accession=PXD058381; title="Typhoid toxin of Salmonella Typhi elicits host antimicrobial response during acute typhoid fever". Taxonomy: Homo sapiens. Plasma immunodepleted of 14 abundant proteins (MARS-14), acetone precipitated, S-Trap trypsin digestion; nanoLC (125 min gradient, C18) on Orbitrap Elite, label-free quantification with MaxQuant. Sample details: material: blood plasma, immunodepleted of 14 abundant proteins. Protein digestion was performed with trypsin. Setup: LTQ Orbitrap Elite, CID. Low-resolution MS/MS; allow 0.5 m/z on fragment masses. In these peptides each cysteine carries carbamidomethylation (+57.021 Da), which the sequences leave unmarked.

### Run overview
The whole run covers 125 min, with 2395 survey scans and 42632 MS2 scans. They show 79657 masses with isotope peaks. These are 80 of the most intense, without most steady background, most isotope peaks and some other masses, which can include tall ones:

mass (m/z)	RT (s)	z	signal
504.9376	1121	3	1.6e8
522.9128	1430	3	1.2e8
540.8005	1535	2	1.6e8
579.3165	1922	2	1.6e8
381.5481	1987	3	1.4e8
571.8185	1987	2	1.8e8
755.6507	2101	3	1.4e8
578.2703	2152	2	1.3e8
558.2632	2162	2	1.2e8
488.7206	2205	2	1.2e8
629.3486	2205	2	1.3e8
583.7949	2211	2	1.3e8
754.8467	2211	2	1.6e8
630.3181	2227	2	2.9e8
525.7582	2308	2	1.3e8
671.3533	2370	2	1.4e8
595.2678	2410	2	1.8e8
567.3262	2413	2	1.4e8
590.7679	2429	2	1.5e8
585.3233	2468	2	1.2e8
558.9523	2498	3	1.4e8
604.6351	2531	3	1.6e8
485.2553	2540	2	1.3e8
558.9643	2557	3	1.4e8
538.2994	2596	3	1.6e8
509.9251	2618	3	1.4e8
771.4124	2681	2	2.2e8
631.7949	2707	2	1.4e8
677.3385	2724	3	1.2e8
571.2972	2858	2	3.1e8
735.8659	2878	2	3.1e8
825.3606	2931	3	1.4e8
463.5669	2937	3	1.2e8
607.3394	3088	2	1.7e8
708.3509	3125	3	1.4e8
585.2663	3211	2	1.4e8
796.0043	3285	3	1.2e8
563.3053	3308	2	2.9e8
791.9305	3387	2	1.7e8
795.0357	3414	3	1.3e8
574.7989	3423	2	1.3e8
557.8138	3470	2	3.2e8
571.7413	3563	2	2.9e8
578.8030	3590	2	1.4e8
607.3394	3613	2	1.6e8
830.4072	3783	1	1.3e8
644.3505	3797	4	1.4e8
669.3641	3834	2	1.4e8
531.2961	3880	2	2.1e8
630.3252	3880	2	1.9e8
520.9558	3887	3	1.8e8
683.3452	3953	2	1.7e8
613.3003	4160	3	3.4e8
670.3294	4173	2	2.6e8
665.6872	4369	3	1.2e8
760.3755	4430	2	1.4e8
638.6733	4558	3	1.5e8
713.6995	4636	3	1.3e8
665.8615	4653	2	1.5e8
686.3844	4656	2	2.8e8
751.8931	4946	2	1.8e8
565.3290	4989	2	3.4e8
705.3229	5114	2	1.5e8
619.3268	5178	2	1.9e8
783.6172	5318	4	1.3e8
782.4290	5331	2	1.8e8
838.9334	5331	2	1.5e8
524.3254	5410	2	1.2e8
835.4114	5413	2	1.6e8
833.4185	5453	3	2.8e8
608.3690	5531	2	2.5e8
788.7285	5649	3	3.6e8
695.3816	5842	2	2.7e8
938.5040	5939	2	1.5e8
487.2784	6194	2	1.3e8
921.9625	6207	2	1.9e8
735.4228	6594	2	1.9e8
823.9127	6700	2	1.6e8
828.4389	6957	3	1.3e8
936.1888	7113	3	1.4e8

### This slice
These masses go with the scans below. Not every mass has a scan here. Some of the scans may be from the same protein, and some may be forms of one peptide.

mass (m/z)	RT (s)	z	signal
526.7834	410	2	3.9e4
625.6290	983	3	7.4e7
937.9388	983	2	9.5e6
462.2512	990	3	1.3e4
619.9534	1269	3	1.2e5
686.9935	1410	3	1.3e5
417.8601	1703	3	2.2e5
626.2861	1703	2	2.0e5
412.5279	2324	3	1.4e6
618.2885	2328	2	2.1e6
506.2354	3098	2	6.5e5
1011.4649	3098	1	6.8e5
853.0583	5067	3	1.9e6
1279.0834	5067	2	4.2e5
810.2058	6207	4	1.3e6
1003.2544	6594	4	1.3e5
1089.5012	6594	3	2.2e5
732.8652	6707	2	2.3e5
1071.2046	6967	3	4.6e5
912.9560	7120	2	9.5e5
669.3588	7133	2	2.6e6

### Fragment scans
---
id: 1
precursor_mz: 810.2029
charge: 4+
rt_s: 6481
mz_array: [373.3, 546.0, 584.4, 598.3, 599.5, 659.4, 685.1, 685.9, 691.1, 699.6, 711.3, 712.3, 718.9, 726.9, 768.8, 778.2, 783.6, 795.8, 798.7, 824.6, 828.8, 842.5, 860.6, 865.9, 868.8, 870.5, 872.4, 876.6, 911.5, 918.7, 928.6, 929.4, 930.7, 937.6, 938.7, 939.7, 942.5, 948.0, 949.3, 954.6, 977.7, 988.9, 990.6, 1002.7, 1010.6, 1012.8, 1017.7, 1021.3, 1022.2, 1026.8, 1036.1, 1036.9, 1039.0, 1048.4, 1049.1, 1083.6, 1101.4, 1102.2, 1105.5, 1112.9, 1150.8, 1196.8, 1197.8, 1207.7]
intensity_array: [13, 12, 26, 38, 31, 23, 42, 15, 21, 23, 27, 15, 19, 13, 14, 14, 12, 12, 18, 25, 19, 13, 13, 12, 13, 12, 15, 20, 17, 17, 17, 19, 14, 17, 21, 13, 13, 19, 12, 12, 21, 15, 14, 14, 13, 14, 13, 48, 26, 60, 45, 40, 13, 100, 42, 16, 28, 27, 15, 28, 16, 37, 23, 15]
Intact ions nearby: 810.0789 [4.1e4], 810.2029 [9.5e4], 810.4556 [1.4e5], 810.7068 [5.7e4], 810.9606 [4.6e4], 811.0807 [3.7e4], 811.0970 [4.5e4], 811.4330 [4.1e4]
Suggested sequence: RVAEGTQ(deam)VLELPFKGDDITMVLILPKPEK (15%) or RVAEGTQVLELPFKGDDITMVLILPKPEK picked at isotope +1 (10%) or another sequence or form (75%)
Matched peaks (best match):
y3 373.3
y5 598.3
y7 824.6
b8 842.5
b17^2+ 929.4
y8 or b9-18 937.6
y18^2+ 1021.3
b19^2+ 1036.1
b22^2+ 1207.7

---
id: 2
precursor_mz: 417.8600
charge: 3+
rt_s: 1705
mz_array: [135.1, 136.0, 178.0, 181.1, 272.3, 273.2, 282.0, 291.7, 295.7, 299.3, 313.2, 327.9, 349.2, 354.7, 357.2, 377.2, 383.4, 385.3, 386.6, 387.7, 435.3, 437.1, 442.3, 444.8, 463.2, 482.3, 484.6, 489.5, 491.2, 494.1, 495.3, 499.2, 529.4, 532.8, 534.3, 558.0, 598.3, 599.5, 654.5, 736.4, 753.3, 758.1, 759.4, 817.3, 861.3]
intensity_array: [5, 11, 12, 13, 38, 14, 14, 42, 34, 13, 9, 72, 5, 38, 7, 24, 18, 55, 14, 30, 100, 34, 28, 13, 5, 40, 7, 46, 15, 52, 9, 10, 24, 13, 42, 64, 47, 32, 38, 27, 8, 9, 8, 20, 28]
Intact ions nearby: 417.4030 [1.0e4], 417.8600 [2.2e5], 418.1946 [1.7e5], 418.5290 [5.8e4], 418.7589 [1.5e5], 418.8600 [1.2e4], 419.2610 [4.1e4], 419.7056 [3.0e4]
Suggested sequence: M(ox)KFACYYPR (90%)
Matched peaks:
Y immonium 136.0
y2 272.3
b5^2+ 327.9
y3 435.3
b4 494.1
y4 598.3
y5 758.1
b6 817.3

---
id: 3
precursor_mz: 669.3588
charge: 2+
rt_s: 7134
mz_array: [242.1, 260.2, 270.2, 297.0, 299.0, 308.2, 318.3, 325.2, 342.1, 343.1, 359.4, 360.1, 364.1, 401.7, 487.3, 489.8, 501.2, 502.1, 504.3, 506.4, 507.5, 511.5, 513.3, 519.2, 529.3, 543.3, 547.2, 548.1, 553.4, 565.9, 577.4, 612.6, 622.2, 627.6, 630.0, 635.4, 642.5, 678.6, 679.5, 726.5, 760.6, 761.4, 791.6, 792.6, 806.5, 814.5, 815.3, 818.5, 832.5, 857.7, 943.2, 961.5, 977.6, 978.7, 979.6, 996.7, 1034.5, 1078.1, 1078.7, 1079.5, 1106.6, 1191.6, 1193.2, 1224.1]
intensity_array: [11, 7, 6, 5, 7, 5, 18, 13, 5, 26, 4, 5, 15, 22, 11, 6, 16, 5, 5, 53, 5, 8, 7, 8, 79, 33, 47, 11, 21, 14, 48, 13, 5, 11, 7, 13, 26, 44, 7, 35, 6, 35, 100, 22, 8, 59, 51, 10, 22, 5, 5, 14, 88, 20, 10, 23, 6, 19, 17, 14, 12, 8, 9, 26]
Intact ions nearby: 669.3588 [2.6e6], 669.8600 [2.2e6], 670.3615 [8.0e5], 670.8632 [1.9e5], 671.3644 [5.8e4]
Suggested sequence: unassigned

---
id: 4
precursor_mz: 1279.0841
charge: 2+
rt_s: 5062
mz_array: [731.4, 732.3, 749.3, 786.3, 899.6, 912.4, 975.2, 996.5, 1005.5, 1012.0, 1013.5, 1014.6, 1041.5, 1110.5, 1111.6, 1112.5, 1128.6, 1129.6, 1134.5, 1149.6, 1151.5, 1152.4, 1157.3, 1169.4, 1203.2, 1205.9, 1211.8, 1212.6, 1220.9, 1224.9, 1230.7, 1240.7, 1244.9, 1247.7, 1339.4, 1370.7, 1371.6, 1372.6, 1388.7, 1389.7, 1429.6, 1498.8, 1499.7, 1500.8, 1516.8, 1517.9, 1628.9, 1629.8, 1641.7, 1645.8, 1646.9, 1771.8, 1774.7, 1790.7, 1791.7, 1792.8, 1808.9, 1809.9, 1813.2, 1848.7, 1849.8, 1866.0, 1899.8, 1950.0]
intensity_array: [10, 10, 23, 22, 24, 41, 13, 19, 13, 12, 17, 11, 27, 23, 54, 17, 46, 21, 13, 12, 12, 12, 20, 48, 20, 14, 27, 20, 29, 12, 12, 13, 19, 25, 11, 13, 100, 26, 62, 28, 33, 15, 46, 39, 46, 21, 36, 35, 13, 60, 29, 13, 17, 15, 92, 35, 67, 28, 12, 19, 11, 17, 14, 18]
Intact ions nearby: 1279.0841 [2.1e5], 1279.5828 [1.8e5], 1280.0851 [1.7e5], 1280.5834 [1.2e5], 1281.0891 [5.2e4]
Suggested sequence: QRAACAQLNDFLQEYGTQGCQV (99%)
Matched peaks:
y7-18 731.4
y7-17 732.3
y7 749.3
b7 786.3
b8 899.6
y8 912.4
b9-17 996.5
b9 1013.5
b9 13C 1014.6
y9 1041.5
b10-18 1110.5
b10-17 1111.6
b10-17 13C 1112.5
b10 1128.6
b10 13C 1129.6
y10-18 1151.5
y10 1169.4
b12-18 1370.7
b12-17 1371.6
b12-17 13C 1372.6
b12 1388.7
b12 13C 1389.7
y12 1429.6
b13-18 1498.8
b13-17 1499.7
b13-17 13C 1500.8
b13 1516.8
b13 13C 1517.9
y14-17 1641.7
b14 1645.8
b14 13C 1646.9
y15 1771.8
b15 1808.9
b15 13C 1809.9
b16 1866.0
y16 1899.8

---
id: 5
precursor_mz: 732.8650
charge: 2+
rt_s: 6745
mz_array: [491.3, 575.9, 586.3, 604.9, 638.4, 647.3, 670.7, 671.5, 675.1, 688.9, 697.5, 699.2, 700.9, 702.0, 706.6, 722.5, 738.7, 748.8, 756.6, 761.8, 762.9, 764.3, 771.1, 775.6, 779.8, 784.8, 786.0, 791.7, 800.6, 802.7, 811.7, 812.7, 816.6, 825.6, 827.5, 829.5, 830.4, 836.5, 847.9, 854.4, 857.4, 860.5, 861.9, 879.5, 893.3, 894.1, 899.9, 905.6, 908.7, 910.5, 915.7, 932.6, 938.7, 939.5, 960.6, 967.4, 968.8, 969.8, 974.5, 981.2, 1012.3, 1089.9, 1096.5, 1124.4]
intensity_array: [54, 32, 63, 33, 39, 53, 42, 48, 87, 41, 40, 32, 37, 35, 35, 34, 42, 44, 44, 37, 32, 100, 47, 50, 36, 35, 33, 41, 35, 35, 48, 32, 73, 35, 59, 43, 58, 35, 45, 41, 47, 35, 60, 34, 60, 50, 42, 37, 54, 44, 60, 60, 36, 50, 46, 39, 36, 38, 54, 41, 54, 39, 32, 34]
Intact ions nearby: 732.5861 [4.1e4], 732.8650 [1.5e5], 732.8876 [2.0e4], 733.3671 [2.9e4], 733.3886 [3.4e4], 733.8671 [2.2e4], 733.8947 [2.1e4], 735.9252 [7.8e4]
Suggested sequence: unknown

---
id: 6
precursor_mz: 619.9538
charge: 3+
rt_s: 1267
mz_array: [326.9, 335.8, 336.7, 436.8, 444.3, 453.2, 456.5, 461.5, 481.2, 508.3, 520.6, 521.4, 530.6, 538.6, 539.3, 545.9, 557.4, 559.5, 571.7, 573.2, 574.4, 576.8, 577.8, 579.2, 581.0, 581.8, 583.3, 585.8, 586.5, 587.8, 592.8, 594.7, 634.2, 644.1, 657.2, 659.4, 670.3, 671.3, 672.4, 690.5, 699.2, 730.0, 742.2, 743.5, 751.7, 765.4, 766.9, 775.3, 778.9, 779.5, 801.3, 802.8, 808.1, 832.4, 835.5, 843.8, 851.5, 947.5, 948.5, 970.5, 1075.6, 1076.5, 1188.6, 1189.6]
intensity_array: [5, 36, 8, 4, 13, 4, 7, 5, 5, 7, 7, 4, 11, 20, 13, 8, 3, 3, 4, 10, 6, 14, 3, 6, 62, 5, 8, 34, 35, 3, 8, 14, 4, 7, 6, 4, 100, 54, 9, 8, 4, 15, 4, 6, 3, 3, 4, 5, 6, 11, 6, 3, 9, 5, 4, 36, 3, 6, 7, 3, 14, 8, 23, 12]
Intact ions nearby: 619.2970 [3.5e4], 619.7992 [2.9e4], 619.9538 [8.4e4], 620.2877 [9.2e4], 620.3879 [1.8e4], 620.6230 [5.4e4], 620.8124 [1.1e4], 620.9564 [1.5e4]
Suggested sequence: ATEDEGSEQKIPEATN(-nh3)R (70%) or another sequence or form (30%)
Matched peaks:
y6^2+ 335.8
y4 444.3
y8^2+ 456.5
y9^2+ 520.6
b10^2+ 538.6
y5 573.2
b11-18^2+ 585.8
b11^2+ 594.7
y6 670.3
y6 13C 671.3
b14^2+ 743.5
y7-18 765.4
y14^2+ 778.9
b8-18 801.3
y15^2+ 843.8
b9 947.5
b10 1075.6
b10 13C 1076.5
b11 1188.6
b11 13C 1189.6

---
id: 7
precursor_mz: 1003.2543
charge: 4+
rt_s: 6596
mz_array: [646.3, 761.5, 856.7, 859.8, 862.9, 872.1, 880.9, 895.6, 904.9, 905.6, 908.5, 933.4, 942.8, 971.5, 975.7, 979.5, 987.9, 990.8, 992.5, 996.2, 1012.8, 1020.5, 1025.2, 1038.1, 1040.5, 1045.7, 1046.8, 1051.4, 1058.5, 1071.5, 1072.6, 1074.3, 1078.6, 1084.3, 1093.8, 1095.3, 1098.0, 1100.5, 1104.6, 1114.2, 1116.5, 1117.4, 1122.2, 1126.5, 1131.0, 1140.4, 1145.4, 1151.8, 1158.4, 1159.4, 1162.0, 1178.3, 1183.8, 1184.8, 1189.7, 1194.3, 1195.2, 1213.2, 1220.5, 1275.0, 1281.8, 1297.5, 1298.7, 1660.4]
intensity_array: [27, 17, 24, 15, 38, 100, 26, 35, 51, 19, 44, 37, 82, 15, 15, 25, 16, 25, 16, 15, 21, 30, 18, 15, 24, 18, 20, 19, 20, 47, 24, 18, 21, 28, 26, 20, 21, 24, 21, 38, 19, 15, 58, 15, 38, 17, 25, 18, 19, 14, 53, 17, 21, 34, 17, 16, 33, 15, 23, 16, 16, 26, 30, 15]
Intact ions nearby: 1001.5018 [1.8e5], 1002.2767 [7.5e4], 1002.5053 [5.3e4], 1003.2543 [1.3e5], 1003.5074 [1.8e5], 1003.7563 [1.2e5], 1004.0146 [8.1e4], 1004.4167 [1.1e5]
Suggested sequence: ADLEKLTSLSDRYVSHFETEGPHVLLYFDSVPTSR picked at isotope +1 (80%) or ADLEKLTSLSDR(cit)YVSHFETEGPHVLLYFDSVPTSR (5%) or another sequence or form (15%)
Matched peaks (best match):
y6 646.3
y7 761.5
b23^3+ 872.1
b24^3+ 904.9
y8 908.5
b25^3+ 942.8
b9 971.5
b10-18 1040.5
b18^2+ 1046.8
y27^3+ 1051.4
b10 1058.5
y9 1071.5
y9 13C 1072.6
y19^2+ 1098.0
y29^3+ 1114.2
b29^3+ 1122.2
y30^3+ 1151.8
b20^2+ 1162.0
y10 1184.8
y11 1297.5

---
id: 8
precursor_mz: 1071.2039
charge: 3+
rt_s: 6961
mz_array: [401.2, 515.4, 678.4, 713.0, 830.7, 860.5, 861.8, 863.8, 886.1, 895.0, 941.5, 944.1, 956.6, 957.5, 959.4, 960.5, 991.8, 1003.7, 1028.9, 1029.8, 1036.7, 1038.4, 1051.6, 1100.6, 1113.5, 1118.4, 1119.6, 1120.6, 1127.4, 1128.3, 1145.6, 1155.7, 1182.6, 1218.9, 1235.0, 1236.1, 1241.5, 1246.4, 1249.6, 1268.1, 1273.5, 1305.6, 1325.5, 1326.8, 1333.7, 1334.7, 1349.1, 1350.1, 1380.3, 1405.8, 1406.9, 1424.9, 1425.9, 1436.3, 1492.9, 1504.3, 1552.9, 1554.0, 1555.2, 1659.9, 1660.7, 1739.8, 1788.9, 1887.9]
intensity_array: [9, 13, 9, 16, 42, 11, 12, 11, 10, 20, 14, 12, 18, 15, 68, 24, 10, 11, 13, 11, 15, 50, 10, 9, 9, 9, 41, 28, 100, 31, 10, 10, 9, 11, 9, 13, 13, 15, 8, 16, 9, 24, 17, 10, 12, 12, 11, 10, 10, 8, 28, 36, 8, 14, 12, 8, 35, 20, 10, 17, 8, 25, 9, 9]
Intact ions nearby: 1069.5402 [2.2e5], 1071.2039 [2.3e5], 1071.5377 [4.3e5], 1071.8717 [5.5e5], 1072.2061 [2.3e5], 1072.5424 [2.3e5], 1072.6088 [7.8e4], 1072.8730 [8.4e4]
Suggested sequence: VGFEAVQEVPVGLVQPASATLYDYYNPER (99%)
Matched peaks:
y3 401.2
y4 515.4
y5 678.4
b14^2+ 713.0
y14^2+ 830.7
b8 860.5
b9-18 941.5
y16^2+ 944.1
y7 956.6
b9 959.4
b9 13C 960.5
y17-18^2+ 991.8
b21-18^2+ 1038.4
y20-18^2+ 1118.4
y8 1119.6
y8 13C 1120.6
y20^2+ 1127.4
b11 1155.7
y22^2+ 1241.5
b24^2+ 1268.1
y23^2+ 1305.6
y10 1333.7
y10 13C 1334.7
b14 1424.9
b14 13C 1425.9
b15 1552.9
b15 13C 1554.0
y14 1659.9
y14 13C 1660.7

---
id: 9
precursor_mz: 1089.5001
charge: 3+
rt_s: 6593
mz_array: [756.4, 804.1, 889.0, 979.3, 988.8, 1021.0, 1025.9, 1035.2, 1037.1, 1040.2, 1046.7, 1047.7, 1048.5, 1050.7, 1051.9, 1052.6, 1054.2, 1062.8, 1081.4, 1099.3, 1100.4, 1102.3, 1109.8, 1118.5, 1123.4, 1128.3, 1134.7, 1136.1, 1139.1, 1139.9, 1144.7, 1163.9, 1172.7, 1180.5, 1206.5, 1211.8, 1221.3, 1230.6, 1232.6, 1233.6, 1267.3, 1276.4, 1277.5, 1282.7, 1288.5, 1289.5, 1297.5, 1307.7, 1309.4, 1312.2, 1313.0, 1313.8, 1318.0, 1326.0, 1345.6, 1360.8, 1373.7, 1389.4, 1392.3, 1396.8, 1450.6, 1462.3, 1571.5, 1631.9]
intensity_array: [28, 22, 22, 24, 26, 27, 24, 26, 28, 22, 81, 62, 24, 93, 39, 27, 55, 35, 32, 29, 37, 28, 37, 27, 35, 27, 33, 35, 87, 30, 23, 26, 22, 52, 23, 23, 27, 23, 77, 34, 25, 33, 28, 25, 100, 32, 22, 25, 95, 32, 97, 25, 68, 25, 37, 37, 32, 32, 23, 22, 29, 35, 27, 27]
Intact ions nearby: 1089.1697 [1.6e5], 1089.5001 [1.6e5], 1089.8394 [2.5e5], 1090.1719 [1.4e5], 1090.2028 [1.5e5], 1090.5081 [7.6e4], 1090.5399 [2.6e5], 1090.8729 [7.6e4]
Suggested sequence: unassigned

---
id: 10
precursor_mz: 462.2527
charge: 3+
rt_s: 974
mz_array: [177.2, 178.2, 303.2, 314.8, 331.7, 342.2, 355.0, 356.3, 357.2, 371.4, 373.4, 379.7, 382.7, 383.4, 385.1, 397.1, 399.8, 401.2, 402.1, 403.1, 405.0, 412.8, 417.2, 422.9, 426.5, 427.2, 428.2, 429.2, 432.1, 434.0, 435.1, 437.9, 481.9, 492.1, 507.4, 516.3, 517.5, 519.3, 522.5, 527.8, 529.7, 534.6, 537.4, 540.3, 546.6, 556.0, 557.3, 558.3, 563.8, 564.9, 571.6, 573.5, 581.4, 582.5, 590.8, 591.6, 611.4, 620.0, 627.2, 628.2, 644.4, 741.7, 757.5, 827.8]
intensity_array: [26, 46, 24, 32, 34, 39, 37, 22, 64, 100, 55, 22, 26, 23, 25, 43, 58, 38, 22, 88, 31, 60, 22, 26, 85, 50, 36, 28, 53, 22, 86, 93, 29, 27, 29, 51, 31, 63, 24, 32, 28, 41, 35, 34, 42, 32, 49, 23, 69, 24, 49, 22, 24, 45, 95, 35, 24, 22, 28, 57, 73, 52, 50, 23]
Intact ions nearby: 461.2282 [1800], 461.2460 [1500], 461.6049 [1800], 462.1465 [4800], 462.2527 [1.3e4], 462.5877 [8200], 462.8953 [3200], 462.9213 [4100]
Suggested sequence: GFKSHALQLNNR (99%)
Matched peaks:
a2 177.2
b6^2+ 314.8
b7^2+ 371.4
y6^2+ 379.7
y3-18 385.1
y3 403.1
b8^2+ 435.1
b9^2+ 492.1
y4 516.3
b5 557.3
b5 13C 558.3
y10^2+ 590.8
b6 628.2
y5 644.4
y6 757.5

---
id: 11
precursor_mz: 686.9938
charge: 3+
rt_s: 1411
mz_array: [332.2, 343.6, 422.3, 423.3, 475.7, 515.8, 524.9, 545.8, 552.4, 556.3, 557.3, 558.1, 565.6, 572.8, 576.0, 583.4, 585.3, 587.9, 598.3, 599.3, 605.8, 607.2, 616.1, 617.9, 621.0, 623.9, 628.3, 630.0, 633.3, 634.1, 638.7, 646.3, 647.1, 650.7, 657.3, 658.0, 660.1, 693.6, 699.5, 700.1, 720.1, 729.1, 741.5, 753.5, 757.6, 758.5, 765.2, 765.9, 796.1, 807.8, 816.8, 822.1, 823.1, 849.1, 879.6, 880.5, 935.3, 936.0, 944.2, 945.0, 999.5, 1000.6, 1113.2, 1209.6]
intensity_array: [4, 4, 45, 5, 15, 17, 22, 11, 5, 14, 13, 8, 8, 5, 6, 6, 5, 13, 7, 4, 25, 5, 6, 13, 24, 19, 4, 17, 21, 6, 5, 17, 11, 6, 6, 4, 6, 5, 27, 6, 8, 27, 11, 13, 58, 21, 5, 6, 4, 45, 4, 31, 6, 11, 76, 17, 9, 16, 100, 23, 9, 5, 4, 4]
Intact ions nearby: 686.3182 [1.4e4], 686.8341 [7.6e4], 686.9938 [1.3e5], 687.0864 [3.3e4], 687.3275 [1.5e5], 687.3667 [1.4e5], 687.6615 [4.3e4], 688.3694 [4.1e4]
Suggested sequence: ATEDEGSEQK(fo)IPEATNRR (50%) or ATEDEGS(fo)EQKIPEATNRR (35%) or another sequence or form (15%)
Matched peaks (best match):
y7^2+ 422.3
b10^2+ 552.4
y10^2+ 621.0
y16^3+ 630.0
b12^2+ 657.3
y12^2+ 729.1
y13^2+ or b14^2+ 757.6
b15^2+ 807.8
y14^2+ 822.1
y15^2+ 879.6
y16^2+ 944.2

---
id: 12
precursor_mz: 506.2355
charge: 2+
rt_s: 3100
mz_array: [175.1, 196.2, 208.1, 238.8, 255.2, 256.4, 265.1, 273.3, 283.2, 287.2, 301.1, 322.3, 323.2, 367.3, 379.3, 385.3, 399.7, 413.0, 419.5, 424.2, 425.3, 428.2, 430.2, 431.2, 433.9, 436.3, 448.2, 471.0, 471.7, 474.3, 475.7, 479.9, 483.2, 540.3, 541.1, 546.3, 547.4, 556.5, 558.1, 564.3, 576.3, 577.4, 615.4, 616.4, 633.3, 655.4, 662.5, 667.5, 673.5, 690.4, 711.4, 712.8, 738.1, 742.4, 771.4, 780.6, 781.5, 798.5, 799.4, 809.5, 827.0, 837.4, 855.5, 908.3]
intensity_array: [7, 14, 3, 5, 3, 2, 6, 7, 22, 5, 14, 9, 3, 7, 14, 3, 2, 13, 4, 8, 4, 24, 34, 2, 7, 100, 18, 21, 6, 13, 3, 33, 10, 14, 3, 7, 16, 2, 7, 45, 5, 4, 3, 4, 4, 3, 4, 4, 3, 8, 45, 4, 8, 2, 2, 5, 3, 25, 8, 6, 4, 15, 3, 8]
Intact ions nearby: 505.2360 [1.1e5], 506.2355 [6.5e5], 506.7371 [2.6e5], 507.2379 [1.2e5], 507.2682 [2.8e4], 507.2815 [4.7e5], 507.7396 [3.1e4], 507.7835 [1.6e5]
Suggested sequence: (fo)-QGSFQGGFR (90%)
Matched peaks:
y1 175.1
b2-18 196.2
b3-18 283.2
b3 301.1
y2 322.3
y3 379.3
y7^2+ 399.7
y8^2+ 428.2
b4-18 430.2
y4 436.3
b4 448.2
y5-18 546.3
y5-17 547.4
y5 564.3
b5 576.3
b6-18 615.4
b6-17 616.4
b6 633.3
b7 690.4
y6 711.4
y7 798.5
y7 13C 799.4
b8 837.4
y8 855.5

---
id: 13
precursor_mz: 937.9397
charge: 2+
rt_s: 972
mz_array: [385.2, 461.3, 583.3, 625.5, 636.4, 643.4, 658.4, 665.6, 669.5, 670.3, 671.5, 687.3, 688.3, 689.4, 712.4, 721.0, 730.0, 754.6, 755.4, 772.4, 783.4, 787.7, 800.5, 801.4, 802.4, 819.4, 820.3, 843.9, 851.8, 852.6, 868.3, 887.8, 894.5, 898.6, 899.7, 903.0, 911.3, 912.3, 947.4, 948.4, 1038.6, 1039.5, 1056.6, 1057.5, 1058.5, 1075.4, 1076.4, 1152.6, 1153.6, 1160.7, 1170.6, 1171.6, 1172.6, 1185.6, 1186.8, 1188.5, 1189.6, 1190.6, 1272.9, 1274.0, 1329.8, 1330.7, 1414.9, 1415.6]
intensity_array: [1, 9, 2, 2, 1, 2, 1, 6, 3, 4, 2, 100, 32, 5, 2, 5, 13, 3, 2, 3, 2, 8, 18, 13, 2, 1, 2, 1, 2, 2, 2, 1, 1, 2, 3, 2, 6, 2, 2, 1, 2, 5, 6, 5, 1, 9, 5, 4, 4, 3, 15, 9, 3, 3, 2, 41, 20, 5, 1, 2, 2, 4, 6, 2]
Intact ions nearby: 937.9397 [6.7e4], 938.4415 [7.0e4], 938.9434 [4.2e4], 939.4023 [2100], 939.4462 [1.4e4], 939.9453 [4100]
Suggested sequence: ATEDEGSEQKIPEATNR (99%)
Matched peaks:
y4 461.3
y12^2+ 665.6
y6-18 669.5
y6-17 670.3
y6-17 13C 671.5
y6 687.3
y6 13C 688.3
y13^2+ 730.0
y7 800.5
b8 819.4
b9 947.4
b9 13C 948.4
y9-17 1039.5
y9 1056.6
b10 1075.4
b10 13C 1076.4
a11 1160.7
b11-18 1170.6
b11-18 13C 1171.6
y10 1185.6
y10 13C 1186.8
b11 1188.5
b11 13C 1189.6
y12 1329.8

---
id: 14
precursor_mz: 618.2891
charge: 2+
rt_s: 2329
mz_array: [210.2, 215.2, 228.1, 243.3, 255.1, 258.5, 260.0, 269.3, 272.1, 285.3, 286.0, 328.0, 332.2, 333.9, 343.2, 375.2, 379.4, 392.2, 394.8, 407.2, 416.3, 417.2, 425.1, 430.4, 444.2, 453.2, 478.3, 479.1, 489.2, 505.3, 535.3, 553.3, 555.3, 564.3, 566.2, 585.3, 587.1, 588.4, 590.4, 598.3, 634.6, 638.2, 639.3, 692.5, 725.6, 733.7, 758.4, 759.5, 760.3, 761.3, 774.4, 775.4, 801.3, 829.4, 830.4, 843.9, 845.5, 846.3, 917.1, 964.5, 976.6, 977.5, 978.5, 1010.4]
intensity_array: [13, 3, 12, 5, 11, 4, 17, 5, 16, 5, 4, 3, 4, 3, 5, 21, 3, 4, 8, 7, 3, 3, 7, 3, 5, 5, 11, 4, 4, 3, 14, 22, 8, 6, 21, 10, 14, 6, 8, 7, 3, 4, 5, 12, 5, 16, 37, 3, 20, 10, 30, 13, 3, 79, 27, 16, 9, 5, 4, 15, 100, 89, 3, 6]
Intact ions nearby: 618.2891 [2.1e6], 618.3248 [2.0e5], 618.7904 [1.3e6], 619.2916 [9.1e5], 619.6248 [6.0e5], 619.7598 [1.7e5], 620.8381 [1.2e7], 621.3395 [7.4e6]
Relative to scan 2, the neutral mass is about 15.99 Da lighter. Shared peaks include scan 2's y2, y4 and y5. Moved by the same mass: that scan's b4 to 478.3, b6 to 801.3.
Suggested sequence: MKFACYYPR (99%)
Matched peaks:
b2-17 243.3
y2-17 255.1
b2 260.0
y2 272.1
b3 407.2
b4 478.3
y4 598.3
b5 638.2
y5 758.4
y5 13C 759.5
b6 801.3
y6 829.4
y6 13C 830.4
b7 964.5
y7 976.6

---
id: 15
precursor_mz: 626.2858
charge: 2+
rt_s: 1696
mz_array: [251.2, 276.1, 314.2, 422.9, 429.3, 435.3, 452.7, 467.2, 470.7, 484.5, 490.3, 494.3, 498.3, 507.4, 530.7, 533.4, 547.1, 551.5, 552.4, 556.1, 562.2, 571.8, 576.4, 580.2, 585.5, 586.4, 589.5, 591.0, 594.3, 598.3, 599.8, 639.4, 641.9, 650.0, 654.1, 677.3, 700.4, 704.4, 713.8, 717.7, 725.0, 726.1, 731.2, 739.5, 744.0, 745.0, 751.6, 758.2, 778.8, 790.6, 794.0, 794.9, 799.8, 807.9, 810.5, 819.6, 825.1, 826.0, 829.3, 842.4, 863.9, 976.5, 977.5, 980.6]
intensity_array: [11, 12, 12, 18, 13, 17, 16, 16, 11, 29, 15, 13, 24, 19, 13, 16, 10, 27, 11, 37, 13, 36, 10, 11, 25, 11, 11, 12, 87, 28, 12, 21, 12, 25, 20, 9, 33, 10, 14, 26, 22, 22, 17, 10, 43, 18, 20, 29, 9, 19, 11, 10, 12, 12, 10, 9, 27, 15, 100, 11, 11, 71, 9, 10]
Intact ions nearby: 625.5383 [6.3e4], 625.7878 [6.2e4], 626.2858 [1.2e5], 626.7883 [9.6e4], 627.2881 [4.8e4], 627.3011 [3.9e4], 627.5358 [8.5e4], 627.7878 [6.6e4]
Same neutral mass as scan 2, in a different charge state and at about the same time. Shared peaks include scan 2's b4, y3, y4 and y5.
Suggested sequence: M(ox)KFACYYPR (99%)
Matched peaks:
b2 276.1
y3 435.3
b4 494.3
y4 598.3
y5 758.2
y6 829.3
y7 976.5
y7 13C 977.5

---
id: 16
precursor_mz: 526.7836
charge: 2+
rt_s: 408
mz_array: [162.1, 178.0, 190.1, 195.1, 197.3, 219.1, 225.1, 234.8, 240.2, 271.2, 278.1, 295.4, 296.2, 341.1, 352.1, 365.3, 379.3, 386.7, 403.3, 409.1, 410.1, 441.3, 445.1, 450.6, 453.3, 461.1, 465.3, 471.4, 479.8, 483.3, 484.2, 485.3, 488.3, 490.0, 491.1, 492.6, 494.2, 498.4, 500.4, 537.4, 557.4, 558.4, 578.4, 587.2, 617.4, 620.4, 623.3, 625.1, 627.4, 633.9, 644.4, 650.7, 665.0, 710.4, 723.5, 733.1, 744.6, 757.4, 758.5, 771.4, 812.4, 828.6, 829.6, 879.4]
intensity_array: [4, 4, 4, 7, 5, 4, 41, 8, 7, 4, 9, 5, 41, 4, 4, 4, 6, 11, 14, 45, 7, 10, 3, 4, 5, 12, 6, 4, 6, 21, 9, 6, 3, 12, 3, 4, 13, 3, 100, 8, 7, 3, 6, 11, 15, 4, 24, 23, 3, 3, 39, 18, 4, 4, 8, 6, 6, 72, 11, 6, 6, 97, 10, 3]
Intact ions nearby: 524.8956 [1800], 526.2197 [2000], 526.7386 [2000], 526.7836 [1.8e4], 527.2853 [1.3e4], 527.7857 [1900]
Compared with scan 10, this peptide measures about 332.18 Da lighter. Shared peaks include scan 10's y3, y5, y6 and y6^2+. Shifted by that mass: scan 10's b5 to 225.1 (b2 here), b6 to 296.2 (b3 here).
Suggested sequence: SHALQLNNR (99%)
Matched peaks:
b2 225.1
y2-18 271.2
b3-18 278.1
b3 296.2
y6^2+ 379.3
y3 403.3
y8^2+ 483.3
b5 537.4
y5-17 627.4
y5 644.4
y6 757.4
y6 13C 758.5
y7 828.6
y7 13C 829.6

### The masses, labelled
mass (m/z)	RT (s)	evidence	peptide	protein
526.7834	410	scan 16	SHALQLNNR	C4B (or a close relative)
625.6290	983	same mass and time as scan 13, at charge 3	ATEDEGSEQKIPEATNR	SERPINC1
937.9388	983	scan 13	ATEDEGSEQKIPEATNR	SERPINC1
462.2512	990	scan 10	GFKSHALQLNNR	C4B (or a close relative)
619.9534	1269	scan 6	ATEDEGSEQKIPEATN(-nh3)R (uncertain)	SERPINC1, if the peptide is right
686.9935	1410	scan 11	ATEDEGSEQK(fo)IPEATNRR (site uncertain)	SERPINC1
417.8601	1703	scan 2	M(ox)KFACYYPR	C4B (or a close relative)
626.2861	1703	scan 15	M(ox)KFACYYPR	C4B (or a close relative)
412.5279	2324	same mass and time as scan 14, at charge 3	MKFACYYPR	C4B (or a close relative)
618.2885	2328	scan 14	MKFACYYPR	C4B (or a close relative)
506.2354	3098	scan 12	(fo)-QGSFQGGFR	C4B (or a close relative)
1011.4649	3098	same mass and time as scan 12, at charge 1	(fo)-QGSFQGGFR	C4B (or a close relative)
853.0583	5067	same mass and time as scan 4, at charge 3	QRAACAQLNDFLQEYGTQGCQV	C4B (or a close relative)
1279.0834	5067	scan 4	QRAACAQLNDFLQEYGTQGCQV	C4B (or a close relative)
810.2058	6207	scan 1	RVAEGTQ(deam)VLELPFKGDDITMVLILPKPEK (only a guess)	SERPINC1, if the peptide is right
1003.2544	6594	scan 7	ADLEKLTSLSDRYVSHFETEGPHVLLYFDSVPTSR picked at isotope +1 (uncertain)	C4B (or a close relative)
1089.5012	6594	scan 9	no label	-
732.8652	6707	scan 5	no label	-
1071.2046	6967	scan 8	VGFEAVQEVPVGLVQPASATLYDYYNPER	C4B (or a close relative)
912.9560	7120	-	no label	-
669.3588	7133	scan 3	no label	-

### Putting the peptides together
- Scans 2, 4, 7, 8, 10, 12, 14, 15 and 16: 7 peptides of Complement C4-B (C4B, P0C0L5). These scans cover residues 1292-1300, 1338-1349, 1499-1533, 1536-1564, 1614-1622 and 1723-1744 of its 1744 residues. Each could also come from a close relative.
- Scans 11 and 13: 2 peptides of Antithrombin-III (SERPINC1, P01008). These scans cover residues 62-79 of its 464 residues. Scans 1 and 6 may belong here too.